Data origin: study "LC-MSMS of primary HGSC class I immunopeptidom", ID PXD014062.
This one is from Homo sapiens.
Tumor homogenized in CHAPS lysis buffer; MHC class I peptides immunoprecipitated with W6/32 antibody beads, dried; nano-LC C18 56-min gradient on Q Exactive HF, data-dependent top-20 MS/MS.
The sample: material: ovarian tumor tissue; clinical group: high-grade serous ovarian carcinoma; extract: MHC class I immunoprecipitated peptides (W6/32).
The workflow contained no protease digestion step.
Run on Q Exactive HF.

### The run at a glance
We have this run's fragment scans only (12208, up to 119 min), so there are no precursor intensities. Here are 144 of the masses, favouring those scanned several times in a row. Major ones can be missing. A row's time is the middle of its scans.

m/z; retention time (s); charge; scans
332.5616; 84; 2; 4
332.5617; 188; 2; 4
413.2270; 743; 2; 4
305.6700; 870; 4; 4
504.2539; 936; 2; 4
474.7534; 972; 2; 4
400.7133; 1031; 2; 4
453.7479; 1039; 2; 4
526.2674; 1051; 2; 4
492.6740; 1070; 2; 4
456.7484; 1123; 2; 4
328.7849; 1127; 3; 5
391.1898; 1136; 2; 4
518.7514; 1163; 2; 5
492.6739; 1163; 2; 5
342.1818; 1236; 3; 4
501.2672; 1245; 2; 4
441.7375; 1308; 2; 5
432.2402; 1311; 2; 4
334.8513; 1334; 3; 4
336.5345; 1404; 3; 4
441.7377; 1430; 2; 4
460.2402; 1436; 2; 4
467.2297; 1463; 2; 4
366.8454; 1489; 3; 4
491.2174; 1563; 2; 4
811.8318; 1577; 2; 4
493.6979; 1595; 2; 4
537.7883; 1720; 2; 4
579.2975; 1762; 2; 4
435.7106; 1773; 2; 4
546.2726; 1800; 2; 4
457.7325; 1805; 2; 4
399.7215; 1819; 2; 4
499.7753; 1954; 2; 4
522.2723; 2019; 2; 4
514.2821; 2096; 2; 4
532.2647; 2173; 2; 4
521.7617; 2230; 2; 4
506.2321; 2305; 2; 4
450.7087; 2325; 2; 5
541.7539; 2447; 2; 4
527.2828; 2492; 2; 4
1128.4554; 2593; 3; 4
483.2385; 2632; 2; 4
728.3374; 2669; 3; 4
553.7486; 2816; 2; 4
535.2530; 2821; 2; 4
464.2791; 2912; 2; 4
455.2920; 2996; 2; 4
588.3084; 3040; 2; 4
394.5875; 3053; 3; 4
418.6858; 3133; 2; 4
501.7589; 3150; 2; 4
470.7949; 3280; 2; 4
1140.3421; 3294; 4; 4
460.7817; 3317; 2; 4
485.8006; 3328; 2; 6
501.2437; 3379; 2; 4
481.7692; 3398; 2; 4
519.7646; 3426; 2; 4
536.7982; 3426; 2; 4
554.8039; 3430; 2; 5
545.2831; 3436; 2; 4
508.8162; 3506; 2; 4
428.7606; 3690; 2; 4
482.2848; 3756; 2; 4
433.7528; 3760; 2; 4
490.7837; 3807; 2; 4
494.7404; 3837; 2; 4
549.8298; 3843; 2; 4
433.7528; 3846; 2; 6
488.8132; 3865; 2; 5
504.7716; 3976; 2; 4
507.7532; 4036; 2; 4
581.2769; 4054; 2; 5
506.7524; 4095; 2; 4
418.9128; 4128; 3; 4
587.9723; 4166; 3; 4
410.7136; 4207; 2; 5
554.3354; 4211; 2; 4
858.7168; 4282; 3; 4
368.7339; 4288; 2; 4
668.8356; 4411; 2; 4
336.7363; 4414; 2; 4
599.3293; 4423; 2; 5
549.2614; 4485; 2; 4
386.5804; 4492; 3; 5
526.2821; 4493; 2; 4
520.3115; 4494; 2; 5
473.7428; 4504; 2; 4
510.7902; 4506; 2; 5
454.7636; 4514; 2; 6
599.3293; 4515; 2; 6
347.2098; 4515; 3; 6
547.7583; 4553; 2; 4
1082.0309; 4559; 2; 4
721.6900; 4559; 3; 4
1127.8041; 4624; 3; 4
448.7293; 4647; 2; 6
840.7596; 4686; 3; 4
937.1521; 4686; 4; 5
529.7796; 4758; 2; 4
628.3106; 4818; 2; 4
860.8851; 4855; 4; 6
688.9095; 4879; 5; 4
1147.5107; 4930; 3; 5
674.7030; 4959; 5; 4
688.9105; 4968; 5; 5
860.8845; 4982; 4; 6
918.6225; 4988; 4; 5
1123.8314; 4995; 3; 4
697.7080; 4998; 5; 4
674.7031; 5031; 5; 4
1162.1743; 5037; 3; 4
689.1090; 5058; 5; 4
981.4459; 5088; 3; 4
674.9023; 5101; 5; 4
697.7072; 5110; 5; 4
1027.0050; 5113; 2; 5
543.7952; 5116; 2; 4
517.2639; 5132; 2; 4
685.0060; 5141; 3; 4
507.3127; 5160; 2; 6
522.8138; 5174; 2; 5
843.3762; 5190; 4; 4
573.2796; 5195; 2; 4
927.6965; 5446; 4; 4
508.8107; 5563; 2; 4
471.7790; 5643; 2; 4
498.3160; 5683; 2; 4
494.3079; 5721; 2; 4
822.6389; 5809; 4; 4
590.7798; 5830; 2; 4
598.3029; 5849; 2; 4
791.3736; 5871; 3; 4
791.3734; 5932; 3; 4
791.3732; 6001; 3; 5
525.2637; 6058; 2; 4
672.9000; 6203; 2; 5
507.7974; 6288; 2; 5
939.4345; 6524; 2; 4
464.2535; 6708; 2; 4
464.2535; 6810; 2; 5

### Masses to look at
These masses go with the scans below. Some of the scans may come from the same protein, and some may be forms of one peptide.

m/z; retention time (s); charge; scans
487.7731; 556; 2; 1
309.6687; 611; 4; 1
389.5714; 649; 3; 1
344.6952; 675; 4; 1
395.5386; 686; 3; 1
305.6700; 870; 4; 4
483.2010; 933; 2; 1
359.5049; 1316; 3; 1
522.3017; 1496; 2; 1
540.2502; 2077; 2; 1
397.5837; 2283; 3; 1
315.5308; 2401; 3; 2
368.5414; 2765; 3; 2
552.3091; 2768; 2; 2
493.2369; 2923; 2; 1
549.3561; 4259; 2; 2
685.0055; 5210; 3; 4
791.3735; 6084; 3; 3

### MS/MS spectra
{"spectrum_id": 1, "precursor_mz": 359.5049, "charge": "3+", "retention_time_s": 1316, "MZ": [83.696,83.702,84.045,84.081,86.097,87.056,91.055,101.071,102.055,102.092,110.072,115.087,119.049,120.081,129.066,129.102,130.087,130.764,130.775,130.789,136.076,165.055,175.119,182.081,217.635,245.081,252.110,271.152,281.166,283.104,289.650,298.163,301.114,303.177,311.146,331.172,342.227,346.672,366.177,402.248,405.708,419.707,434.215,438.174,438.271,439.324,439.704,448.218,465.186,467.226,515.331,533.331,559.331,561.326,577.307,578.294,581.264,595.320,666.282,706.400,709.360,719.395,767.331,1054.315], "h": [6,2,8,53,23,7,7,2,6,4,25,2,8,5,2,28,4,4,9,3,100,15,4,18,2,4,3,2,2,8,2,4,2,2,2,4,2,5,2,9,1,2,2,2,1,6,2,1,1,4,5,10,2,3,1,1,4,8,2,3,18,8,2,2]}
Assignments:
ion	m/z
y(1)	182.081
b(5)	595.320
b(5)^2	298.163
b(6)	709.360
b(7)^2	419.707
b(8)^2	448.218
b(5)-18	577.307
b(5)-17	578.294
b(5)-17^2	289.650
b(6)-17^2	346.672
b(8)-17^2	439.704
int(HN)	252.110
int(NEG-18)	283.104
int(NEG)	301.114
int(DLH)	366.177
int(HNEG)	438.174
int(TDLH)	467.226
imm E-18	84.045
imm K-17	84.081
imm L/I	86.097
imm N	87.056
imm E	102.055
imm H	110.072
imm Y	136.076
Candidates:
#1 KTDLHNEGY (confidence 0.99)
From: Raftlin (RFTN1, Q14699)

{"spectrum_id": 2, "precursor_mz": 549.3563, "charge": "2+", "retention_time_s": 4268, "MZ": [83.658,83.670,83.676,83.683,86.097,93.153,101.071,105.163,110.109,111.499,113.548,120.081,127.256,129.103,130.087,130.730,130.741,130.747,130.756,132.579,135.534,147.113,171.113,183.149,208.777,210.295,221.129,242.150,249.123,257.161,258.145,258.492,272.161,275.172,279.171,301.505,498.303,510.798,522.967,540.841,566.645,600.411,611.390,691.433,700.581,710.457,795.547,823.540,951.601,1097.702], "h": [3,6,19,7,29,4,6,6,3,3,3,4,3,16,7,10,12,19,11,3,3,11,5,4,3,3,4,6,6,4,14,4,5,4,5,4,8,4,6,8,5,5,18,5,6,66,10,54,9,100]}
Assignments:
ion	m/z
y(1)	147.113
y(2)	275.172
y(5)	600.411
b(4)	498.303
b(5)	611.390
b(6)	710.457
b(7)	823.540
b(8)	951.601
y(1)-18	129.103
y(1)-17	130.087
y(2)-18	257.161
y(2)-17	258.145
a(7)	795.547
prec-17^2	540.841
prec	1097.702
int(LQ)	242.150
imm L/I	86.097
imm Q	101.071
Candidates:
#1 RIIDLVLQK (confidence 0.99)
From: Importin-8 (IPO8, O15397)

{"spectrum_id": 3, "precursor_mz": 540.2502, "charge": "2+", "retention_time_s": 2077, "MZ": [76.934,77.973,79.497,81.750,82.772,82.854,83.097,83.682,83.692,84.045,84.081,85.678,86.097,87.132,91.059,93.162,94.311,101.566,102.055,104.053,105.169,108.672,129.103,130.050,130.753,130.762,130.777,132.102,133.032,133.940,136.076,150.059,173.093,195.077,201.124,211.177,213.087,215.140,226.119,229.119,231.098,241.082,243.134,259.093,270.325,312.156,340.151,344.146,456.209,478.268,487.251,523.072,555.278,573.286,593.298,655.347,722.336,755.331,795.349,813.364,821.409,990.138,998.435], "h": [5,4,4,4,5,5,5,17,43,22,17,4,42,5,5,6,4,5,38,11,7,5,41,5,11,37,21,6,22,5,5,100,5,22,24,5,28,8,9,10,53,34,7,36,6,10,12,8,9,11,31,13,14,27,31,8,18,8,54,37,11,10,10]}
Assignments:
ion	m/z
y(1)	150.059
y(4)	478.268
y(5)	593.298
y(6)	722.336
y(7)	821.409
b(2)	259.093
b(2)-18	241.082
b(3)-18	340.151
b(7)-18	813.364
a(1)	102.055
a(2)	231.098
int(VED)	344.146
imm E-18	84.045
imm K-17	84.081
imm M	104.053
Candidates:
#1 EEVEDKTVM (confidence 0.99)
From: Importin-8 (IPO8, O15397)

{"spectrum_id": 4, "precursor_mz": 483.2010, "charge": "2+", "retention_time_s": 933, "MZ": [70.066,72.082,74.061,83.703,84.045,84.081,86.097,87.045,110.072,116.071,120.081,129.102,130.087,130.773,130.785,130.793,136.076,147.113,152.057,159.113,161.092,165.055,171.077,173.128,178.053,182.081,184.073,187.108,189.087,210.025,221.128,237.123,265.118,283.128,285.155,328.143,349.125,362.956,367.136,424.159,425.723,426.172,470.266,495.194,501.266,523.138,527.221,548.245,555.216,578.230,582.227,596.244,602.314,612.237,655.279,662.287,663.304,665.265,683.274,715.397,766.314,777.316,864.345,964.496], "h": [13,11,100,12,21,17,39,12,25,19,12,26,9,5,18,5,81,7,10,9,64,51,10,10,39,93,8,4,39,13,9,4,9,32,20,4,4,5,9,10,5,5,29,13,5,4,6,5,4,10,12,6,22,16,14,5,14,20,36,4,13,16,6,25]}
Assignments:
ion	m/z
y(1)	182.081
y(2)	283.128
y(5)	548.245
y(6)	662.287
y(7)	777.316
y(8)	864.345
b(2)	189.087
b(5)	555.216
b(6)	612.237
b(7)	683.274
y(2)-18	265.118
b(2)-18	171.077
b(7)-18	665.265
b(8)-18	766.314
a(1)	74.061
a(2)	161.092
a(5)	527.221
a(7)	655.279
int(DNH)	367.136
int(DNHG)	424.159
imm H	110.072
imm Y	136.076
Candidates:
#1 TSDNHGATY (confidence 0.99)
From: Hemopexin (HPX, P02790)

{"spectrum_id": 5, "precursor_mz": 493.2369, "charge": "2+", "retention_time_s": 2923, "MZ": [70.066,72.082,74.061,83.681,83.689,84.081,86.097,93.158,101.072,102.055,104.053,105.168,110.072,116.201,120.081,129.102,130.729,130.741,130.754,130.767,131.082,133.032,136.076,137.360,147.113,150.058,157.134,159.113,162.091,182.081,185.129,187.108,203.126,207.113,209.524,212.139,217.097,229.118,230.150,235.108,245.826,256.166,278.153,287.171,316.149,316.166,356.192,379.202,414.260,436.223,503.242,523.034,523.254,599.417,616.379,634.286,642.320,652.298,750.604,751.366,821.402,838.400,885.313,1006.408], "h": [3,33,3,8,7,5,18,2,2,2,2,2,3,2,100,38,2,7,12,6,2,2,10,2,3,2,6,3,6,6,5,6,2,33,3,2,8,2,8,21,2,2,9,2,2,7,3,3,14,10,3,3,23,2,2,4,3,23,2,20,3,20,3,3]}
Assignments:
ion	m/z
y(1)	150.058
y(2)	278.153
y(3)	379.202
y(4)	436.223
y(5)	523.254
y(6)	652.298
y(7)	751.366
y(8)	838.400
b(2)	235.108
y(6)-18	634.286
b(2)-18	217.097
b(3)-18	316.166
a(2)	207.113
int(SV-28)	159.113
int(SV)	187.108
int(TK-18)	212.139
int(VE)	229.118
int(TK)	230.150
int(GTK)	287.171
int(SVE)	316.149
imm V	72.082
imm T	74.061
imm K-17	84.081
imm E	102.055
imm M	104.053
imm F	120.081
Candidates:
#1 FSVESGTKM (confidence 0.99)
From: Zinc finger protein 638 (ZNF638, Q14966)

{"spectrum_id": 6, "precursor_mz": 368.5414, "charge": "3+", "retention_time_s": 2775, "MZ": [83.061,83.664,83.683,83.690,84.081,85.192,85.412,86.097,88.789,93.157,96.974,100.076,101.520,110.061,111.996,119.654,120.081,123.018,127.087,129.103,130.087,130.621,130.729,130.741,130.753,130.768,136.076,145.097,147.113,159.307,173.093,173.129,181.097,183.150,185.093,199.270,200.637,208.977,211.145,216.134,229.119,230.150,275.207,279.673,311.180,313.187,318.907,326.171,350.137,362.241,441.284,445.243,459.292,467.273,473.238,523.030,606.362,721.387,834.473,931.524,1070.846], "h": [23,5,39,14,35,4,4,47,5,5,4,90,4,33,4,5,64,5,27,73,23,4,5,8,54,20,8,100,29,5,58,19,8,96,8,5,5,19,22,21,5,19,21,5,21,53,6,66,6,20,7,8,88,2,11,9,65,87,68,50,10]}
Assignments:
ion	m/z
y(1)	147.113
y(2)	275.207
y(3)	362.241
y(4)	459.292
y(4)^2	230.150
y(5)	606.362
y(6)	721.387
y(7)	834.473
y(8)	931.524
y(8)^3	311.180
b(2)	173.093
y(1)-18	129.103
y(1)-17	130.087
y(4)-18	441.284
a(2)	145.097
int(PL-28)	183.150
int(PS)	185.093
int(PL)	211.145
int(SK)	216.134
int(LD)	229.119
int(PSK)	313.187
int(PLD)	326.171
int(PLDF)	473.238
imm K-17	84.081
imm L/I	86.097
imm F	120.081
Candidates:
#1 ATPLDFPSKK (confidence 0.99)
From: Splicing factor 1 (SF1, Q15637)

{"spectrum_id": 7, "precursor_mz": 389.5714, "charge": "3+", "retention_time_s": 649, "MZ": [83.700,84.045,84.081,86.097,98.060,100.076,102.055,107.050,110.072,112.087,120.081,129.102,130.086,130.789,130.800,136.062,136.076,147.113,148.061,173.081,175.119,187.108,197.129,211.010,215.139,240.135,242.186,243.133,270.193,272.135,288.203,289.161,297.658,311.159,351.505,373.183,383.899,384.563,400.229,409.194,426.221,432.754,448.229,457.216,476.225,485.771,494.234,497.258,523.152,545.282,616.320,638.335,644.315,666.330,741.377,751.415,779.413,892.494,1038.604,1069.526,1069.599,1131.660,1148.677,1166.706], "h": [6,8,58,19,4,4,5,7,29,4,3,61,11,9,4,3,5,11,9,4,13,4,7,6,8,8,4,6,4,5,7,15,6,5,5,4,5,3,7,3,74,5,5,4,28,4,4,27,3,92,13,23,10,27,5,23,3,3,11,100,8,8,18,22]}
Assignments:
ion	m/z
y(1)	147.113
y(8)	1038.604
b(3)	400.229
b(5)	666.330
b(6)	779.413
b(7)	892.494
y(1)-18	129.102
y(1)-17	130.086
a(5)	638.335
a(6)	751.415
prec-17^3	383.899
imm E-18	84.045
imm K-17	84.081
imm L/I	86.097
imm E	102.055
imm H	110.072
imm R-17	112.087
Candidates:
#1 KRDEHLLKK (confidence 0.90)
From: Importin subunit alpha-4 (KPNA3, O00505)

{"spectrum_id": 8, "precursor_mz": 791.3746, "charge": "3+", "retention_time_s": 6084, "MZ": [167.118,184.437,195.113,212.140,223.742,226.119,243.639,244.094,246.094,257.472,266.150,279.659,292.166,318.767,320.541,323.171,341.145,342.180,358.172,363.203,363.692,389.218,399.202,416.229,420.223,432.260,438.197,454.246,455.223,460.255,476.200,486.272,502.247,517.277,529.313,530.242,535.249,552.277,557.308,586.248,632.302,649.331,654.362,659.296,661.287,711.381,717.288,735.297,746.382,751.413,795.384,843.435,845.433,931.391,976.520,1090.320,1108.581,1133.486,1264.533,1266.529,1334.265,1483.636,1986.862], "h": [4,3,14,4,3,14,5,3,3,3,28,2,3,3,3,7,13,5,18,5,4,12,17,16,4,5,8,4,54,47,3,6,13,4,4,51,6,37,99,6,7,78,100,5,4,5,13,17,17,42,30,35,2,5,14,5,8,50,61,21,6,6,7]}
Assignments:
ion	m/z
y(3)	358.172
y(4)	455.223
y(5)	552.277
y(6)	649.331
y(7)	746.382
y(8)	843.435
y(11)	1108.581
b(5)	476.200
b(8)	735.297
b(12)	1133.486
b(13)	1264.533
y(2)-17	244.094
y(3)-17	341.145
y(4)-17	438.197
y(5)-17	535.249
y(6)-17	632.302
b(7)-18	586.248
b(8)-18	717.288
int(PP-28)	167.118
int(PP)	195.113
int(PQ)	226.119
int(PPA)	266.150
int(PPP)	292.166
int(PPQ)	323.171
int(PPF)	342.180
int(PPAP)	363.203
int(PPPP)	389.218
int(PPFG)	399.202
int(PPPQ)	420.223
int(PPAPP)	460.255
int(PPPPP)	486.272
int(PPPPQ)	517.277
int(PPFGM)	530.242
int(PPAPPP)	557.308
Candidates:
#1 MGMGVAGMPPFGMPPAPPPPPPQN (confidence 0.90)
From: Splicing factor 1 (SF1, Q15637)

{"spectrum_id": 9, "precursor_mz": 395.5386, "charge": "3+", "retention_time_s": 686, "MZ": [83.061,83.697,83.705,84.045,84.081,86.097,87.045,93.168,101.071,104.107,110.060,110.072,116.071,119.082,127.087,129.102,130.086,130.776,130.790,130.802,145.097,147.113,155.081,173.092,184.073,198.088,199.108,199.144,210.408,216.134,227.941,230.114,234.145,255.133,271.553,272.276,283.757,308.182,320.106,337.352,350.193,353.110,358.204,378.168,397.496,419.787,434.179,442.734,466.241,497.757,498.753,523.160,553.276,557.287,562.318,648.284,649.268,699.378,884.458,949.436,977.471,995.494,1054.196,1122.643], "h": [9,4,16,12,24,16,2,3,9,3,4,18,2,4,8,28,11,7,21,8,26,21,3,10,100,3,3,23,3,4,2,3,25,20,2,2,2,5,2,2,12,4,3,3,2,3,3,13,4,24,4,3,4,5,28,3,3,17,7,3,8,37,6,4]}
Assignments:
ion	m/z
y(1)	147.113
y(2)	234.145
y(6)	562.318
y(7)	699.378
y(7)^2	350.193
y(9)	884.458
y(9)^2	442.734
y(11)^2	557.287
b(2)	173.092
y(1)-18	129.102
y(1)-17	130.086
y(2)-18	216.134
y(10)-17	995.494
y(10)-18^2	497.757
b(2)-18	155.081
a(2)	145.097
int(TQ)	230.114
imm Q-17	84.045
imm K-17	84.081
imm L/I	86.097
imm Q	101.071
imm H	110.072
Candidates:
#1 ATQNAHGTGISK (confidence 0.99)
From: Forkhead box protein J3 (FOXJ3, Q9UPW0)

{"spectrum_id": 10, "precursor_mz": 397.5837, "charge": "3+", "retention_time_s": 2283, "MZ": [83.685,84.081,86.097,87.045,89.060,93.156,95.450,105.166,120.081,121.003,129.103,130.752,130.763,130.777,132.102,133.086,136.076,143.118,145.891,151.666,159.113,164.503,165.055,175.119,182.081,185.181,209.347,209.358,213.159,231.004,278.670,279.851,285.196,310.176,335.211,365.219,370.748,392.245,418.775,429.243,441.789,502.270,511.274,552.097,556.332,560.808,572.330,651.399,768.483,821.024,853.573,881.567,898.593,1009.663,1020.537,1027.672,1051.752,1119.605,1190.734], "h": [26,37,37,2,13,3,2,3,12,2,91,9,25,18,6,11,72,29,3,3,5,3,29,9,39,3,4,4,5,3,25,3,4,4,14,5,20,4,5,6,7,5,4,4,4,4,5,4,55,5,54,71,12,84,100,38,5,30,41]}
Assignments:
ion	m/z
y(1)	182.081
y(2)	310.176
b(4)	556.332
b(4)^2	278.670
b(5)^2	335.211
b(6)	768.483
b(7)	881.567
b(8)	1009.663
b(5)-18	651.399
a(7)	853.573
prec	1190.734
imm K-17	84.081
imm L/I	86.097
imm Y	136.076
Candidates:
#1 RRKDLVLKY (confidence 0.99)
From: Dynamin-binding protein (DNMBP, Q6XZF7) (or a close relative)

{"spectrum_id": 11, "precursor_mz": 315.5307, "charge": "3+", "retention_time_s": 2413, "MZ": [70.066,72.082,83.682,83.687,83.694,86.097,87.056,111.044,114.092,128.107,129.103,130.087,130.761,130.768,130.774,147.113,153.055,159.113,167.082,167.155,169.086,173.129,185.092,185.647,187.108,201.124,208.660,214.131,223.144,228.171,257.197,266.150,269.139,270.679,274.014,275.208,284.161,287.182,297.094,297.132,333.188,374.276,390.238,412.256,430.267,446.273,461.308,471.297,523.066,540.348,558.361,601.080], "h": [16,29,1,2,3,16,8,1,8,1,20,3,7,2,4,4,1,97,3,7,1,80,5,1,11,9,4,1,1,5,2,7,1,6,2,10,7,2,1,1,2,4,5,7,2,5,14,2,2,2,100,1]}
Assignments:
ion	m/z
y(1)	147.113
y(2)	275.208
y(3)	374.276
y(4)	461.308
y(5)	558.361
b(2)	187.108
y(1)-18	129.103
y(1)-17	130.087
y(2)-18	257.197
y(5)-18	540.348
y(5)-18^2	270.679
a(2)	159.113
int(PS-18)	167.082
int(SL-28)	173.129
int(PS)	185.092
int(SL)	201.124
int(VK)	228.171
int(PSV-18)	266.150
int(PSV)	284.161
int(PSVK)	412.256
imm P	70.066
imm V	72.082
imm L/I	86.097
Candidates:
#1 SVSLPSVKK (confidence 0.99)
From: E3 ubiquitin-protein ligase RNF19A (RNF19A, Q9NV58)

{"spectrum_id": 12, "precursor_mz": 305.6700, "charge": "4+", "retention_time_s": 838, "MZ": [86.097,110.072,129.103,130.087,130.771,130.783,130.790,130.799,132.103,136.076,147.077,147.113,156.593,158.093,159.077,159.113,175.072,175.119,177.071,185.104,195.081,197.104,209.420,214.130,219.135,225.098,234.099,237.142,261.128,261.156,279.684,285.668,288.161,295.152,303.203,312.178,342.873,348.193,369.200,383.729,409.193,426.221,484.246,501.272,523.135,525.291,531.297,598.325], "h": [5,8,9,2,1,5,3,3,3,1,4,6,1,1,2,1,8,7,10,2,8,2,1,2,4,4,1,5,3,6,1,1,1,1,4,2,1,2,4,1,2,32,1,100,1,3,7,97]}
Assignments:
ion	m/z
y(1)	175.119
y(2)	312.178
y(2)^2	156.593
y(3)	369.200
y(3)^2	185.104
y(4)	426.221
y(5)	525.291
b(4)	501.272
b(5)	598.325
b(6)^2	348.193
y(1)-17	158.093
y(2)-17	295.152
y(4)-17	409.193
b(4)-17	484.246
imm H	110.072
Candidates:
#1 RRMGPPVGGHR (confidence 0.99)
From: Heterogeneous nuclear ribonucleoprotein L (HNRNPL, P14866)

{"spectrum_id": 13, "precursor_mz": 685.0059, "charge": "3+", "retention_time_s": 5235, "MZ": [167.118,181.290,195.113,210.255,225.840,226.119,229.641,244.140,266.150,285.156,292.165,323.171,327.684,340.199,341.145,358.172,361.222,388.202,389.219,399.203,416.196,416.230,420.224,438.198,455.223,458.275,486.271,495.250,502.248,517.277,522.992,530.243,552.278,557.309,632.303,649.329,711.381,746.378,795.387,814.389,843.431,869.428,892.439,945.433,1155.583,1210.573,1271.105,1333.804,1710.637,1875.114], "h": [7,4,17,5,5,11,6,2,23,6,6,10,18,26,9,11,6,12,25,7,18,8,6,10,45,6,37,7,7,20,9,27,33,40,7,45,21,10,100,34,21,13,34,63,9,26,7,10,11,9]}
Relative to scan 8, this peptide measures about 319.11 Da lighter. Recurring here: scan 8's y(3), y(4), y(5), y(6), y(7) and y(8). Moved by the same mass: scan 8's b(8) to 416.196 (b(5) here), b(12) to 814.389 (b(9) here), b(13) to 945.433 (b(10) here).
Assignments:
ion	m/z
y(3)	358.172
y(4)	455.223
y(5)	552.278
y(6)	649.329
y(7)	746.378
y(8)	843.431
b(4)	285.156
b(5)	416.196
b(9)	814.389
b(10)	945.433
b(13)	1210.573
y(3)-17	341.145
y(4)-17	438.198
y(6)-17	632.303
a(5)	388.202
int(PPA)	266.150
int(PPP)	292.165
int(PPQ)	323.171
int(PPPP)	389.219
int(PPFG)	399.203
int(PPPQ)	420.224
int(PPPPP)	486.271
int(PPPPQ)	517.277
int(PPFGM)	530.243
int(PPAPPP)	557.309
Candidates:
#1 GVAGMPPFGMPPAPPPPPPQN (confidence 0.99)
From: Splicing factor 1 (SF1, Q15637)

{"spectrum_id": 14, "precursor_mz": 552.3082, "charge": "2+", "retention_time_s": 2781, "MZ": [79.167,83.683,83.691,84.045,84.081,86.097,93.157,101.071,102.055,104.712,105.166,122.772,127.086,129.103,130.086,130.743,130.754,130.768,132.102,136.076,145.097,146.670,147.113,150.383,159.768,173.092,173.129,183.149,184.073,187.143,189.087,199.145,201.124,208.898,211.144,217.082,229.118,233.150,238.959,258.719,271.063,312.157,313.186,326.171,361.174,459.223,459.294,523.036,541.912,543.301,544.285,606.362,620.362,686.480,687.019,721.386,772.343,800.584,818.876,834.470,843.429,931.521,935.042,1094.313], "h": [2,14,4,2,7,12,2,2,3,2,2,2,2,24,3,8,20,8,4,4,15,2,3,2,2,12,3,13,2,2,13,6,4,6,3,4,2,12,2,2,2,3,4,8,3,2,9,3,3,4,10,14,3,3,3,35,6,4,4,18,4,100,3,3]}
The same neutral mass as scan 6, at another charge and at about the same time. Recurring here: that scan's b(2), y(1), y(4), y(5), y(6), y(7) and y(8).
Assignments:
ion	m/z
y(1)	147.113
y(4)	459.294
y(5)	606.362
y(6)	721.386
y(7)	834.470
y(8)	931.521
b(2)	173.092
y(1)-18	129.103
y(1)-17	130.086
a(2)	145.097
prec-18^2	543.301
int(PL-28)	183.149
int(LD-28)	201.124
int(PL)	211.144
int(LD)	229.118
int(PSK)	313.186
int(PLD)	326.171
imm K-17	84.081
imm L/I	86.097
Candidates:
#1 ATPLDFPSKK (confidence 0.99)
From: Splicing factor 1 (SF1, Q15637)

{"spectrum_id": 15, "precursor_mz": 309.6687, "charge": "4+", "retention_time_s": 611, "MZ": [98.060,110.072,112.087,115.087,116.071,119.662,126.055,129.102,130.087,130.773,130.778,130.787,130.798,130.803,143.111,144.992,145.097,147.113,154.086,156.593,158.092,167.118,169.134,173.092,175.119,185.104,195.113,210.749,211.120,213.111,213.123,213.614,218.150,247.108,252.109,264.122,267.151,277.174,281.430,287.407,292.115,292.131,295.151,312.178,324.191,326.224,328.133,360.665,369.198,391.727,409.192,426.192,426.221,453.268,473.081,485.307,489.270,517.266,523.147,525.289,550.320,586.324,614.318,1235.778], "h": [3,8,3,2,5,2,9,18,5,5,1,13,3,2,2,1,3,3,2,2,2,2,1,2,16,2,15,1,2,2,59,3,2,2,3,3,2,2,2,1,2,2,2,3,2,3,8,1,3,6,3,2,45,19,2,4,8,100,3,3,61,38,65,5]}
Compared with scan 12, the neutral mass is about 15.99 Da heavier. The peaks in common include that scan's y(1), y(2), y(2)^2, y(3), y(3)^2, y(4) and y(5). Moved by the same mass: that scan's b(4) to 517.266, b(5) to 614.318.
Assignments:
ion	m/z
y(1)	175.119
y(2)	312.178
y(2)^2	156.593
y(3)	369.198
y(3)^2	185.104
y(4)	426.221
y(4)^2	213.614
y(5)	525.289
b(3)^3	154.086
b(4)	517.266
b(4)^3	173.092
b(5)	614.318
y(1)-17	158.092
y(2)-17	295.151
y(4)-17	409.192
b(4)-64	453.268
b(5)-64	550.320
a(4)	489.270
a(5)	586.324
int(PP-28)	167.118
int(PP)	195.113
int(GGH)	252.109
imm H	110.072
imm R-17	112.087
Candidates:
#1 RRM(+15.99)GPPVGGHR (confidence 0.99)
From: Heterogeneous nuclear ribonucleoprotein L (HNRNPL, P14866)

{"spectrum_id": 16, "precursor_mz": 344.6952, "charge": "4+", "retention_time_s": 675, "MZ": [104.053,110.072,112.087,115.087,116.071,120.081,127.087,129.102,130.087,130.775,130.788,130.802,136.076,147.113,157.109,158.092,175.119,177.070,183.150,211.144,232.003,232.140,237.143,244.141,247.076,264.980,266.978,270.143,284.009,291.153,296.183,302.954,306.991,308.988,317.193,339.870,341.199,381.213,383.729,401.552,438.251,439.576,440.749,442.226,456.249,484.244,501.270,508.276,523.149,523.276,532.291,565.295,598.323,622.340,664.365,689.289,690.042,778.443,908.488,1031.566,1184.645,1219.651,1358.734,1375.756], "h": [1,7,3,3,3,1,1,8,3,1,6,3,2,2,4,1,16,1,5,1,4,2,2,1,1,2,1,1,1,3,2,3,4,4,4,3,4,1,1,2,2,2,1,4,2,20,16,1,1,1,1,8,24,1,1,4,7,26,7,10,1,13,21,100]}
Relative to scan 12, the neutral mass is about 156.10 Da heavier. Recurring here: scan 12's b(4), b(5) and y(1).
Assignments:
ion	m/z
y(1)	175.119
y(6)^2	341.199
y(7)	778.443
y(8)^2	438.251
y(11)	1219.651
b(2)^2	157.109
b(4)	501.270
b(5)	598.323
b(9)	908.488
b(10)^2	523.276
y(1)-17	158.092
y(4)-17	508.276
y(5)-17	565.295
y(6)-17	664.365
y(7)-17^2	381.213
b(2)-17	296.183
b(4)-17	484.244
b(5)-17^2	291.153
prec	1375.756
int(RMGP)	442.226
imm M	104.053
imm H	110.072
imm R-17	112.087
Candidates:
#1 RRMGPPVGGHRR (confidence 0.99)
From: Heterogeneous nuclear ribonucleoprotein L (HNRNPL, P14866)

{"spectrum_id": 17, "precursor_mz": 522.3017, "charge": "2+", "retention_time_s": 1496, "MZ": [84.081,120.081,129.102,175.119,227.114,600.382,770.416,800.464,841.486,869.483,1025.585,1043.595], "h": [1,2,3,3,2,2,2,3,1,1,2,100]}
Assignments:
ion	m/z
y(1)	175.119
y(6)	600.382
y(8)	800.464
b(8)	770.416
b(9)	869.483
b(2)-17	227.114
a(9)	841.486
prec	1043.595
Candidates:
#1 SRAEVVGAVR (confidence 0.90)
From: Inositol 1,4,5-triphosphate receptor associated 1 (IRAG1, Q9Y6F6)

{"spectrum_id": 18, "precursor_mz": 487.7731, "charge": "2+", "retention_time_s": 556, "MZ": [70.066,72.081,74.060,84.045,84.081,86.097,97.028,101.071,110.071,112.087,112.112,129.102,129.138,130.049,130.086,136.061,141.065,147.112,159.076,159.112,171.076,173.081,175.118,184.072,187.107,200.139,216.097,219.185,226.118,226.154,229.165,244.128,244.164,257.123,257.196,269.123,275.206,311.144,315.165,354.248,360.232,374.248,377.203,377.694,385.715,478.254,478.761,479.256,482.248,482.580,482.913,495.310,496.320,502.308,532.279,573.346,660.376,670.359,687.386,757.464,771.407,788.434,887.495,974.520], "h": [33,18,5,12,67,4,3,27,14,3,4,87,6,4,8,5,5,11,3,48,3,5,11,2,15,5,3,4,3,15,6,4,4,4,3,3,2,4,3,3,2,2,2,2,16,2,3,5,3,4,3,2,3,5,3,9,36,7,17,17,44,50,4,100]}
Assignments:
ion	m/z
y(1)	147.112
y(3)	374.248
y(4)	502.308
y(5)	573.346
y(6)	660.376
y(7)	788.434
y(8)	887.495
b(2)	187.107
b(3)	315.165
y(1)-18	129.102
y(1)-17	130.086
y(2)-18	200.139
y(7)-17	771.407
y(7)-18^2	385.715
a(2)	159.112
prec-18^2	478.761
prec-17^2	479.256
imm V	72.081
imm Q-17	84.045
imm K-17	84.081
imm Q	101.071
imm R-17	112.087
Candidates:
#1 SVQSAQRAK (confidence 0.99)
From: Heterogeneous nuclear ribonucleoprotein L (HNRNPL, P14866)

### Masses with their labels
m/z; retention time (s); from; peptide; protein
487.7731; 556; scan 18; SVQSAQRAK; HNRNPL
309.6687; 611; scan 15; RRM(+15.99)GPPVGGHR; HNRNPL
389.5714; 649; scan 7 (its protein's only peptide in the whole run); KRDEHLLKK; KPNA3 (rests on one peptide)
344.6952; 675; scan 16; RRMGPPVGGHRR; HNRNPL
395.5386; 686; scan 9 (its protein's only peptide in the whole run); ATQNAHGTGISK; FOXJ3 (rests on one peptide)
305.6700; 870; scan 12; RRMGPPVGGHR; HNRNPL
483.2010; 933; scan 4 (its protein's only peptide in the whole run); TSDNHGATY; HPX (rests on one peptide)
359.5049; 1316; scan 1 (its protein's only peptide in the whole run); KTDLHNEGY; RFTN1 (rests on one peptide)
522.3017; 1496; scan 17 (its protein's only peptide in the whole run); SRAEVVGAVR; IRAG1 (rests on one peptide)
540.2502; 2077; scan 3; EEVEDKTVM; IPO8
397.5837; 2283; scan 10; RRKDLVLKY; DNMBP (or a close relative)
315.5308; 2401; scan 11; SVSLPSVKK; RNF19A
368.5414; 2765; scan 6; ATPLDFPSKK; SF1
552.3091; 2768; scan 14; ATPLDFPSKK; SF1
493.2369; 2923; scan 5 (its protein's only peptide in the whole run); FSVESGTKM; ZNF638 (rests on one peptide)
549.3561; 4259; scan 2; RIIDLVLQK; IPO8
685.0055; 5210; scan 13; GVAGMPPFGMPPAPPPPPPQN; SF1
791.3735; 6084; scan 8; MGMGVAGMPPFGMPPAPPPPPPQN; SF1

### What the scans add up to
- Scans 2 and 3: 2 peptides of Importin-8 (IPO8, O15397). These scans cover residues 599-607 and 638-646 of its 1037 residues.
- Scans 6, 8, 13 and 14: 3 peptides of Splicing factor 1 (SF1, Q15637). These scans cover residues 7-16 and 616-639 of its 639 residues.
- Scans 12, 15, 16 and 18: 3 peptides of Heterogeneous nuclear ribonucleoprotein L (HNRNPL, P14866). These scans cover residues 240-248 and 343-354 of its 589 residues.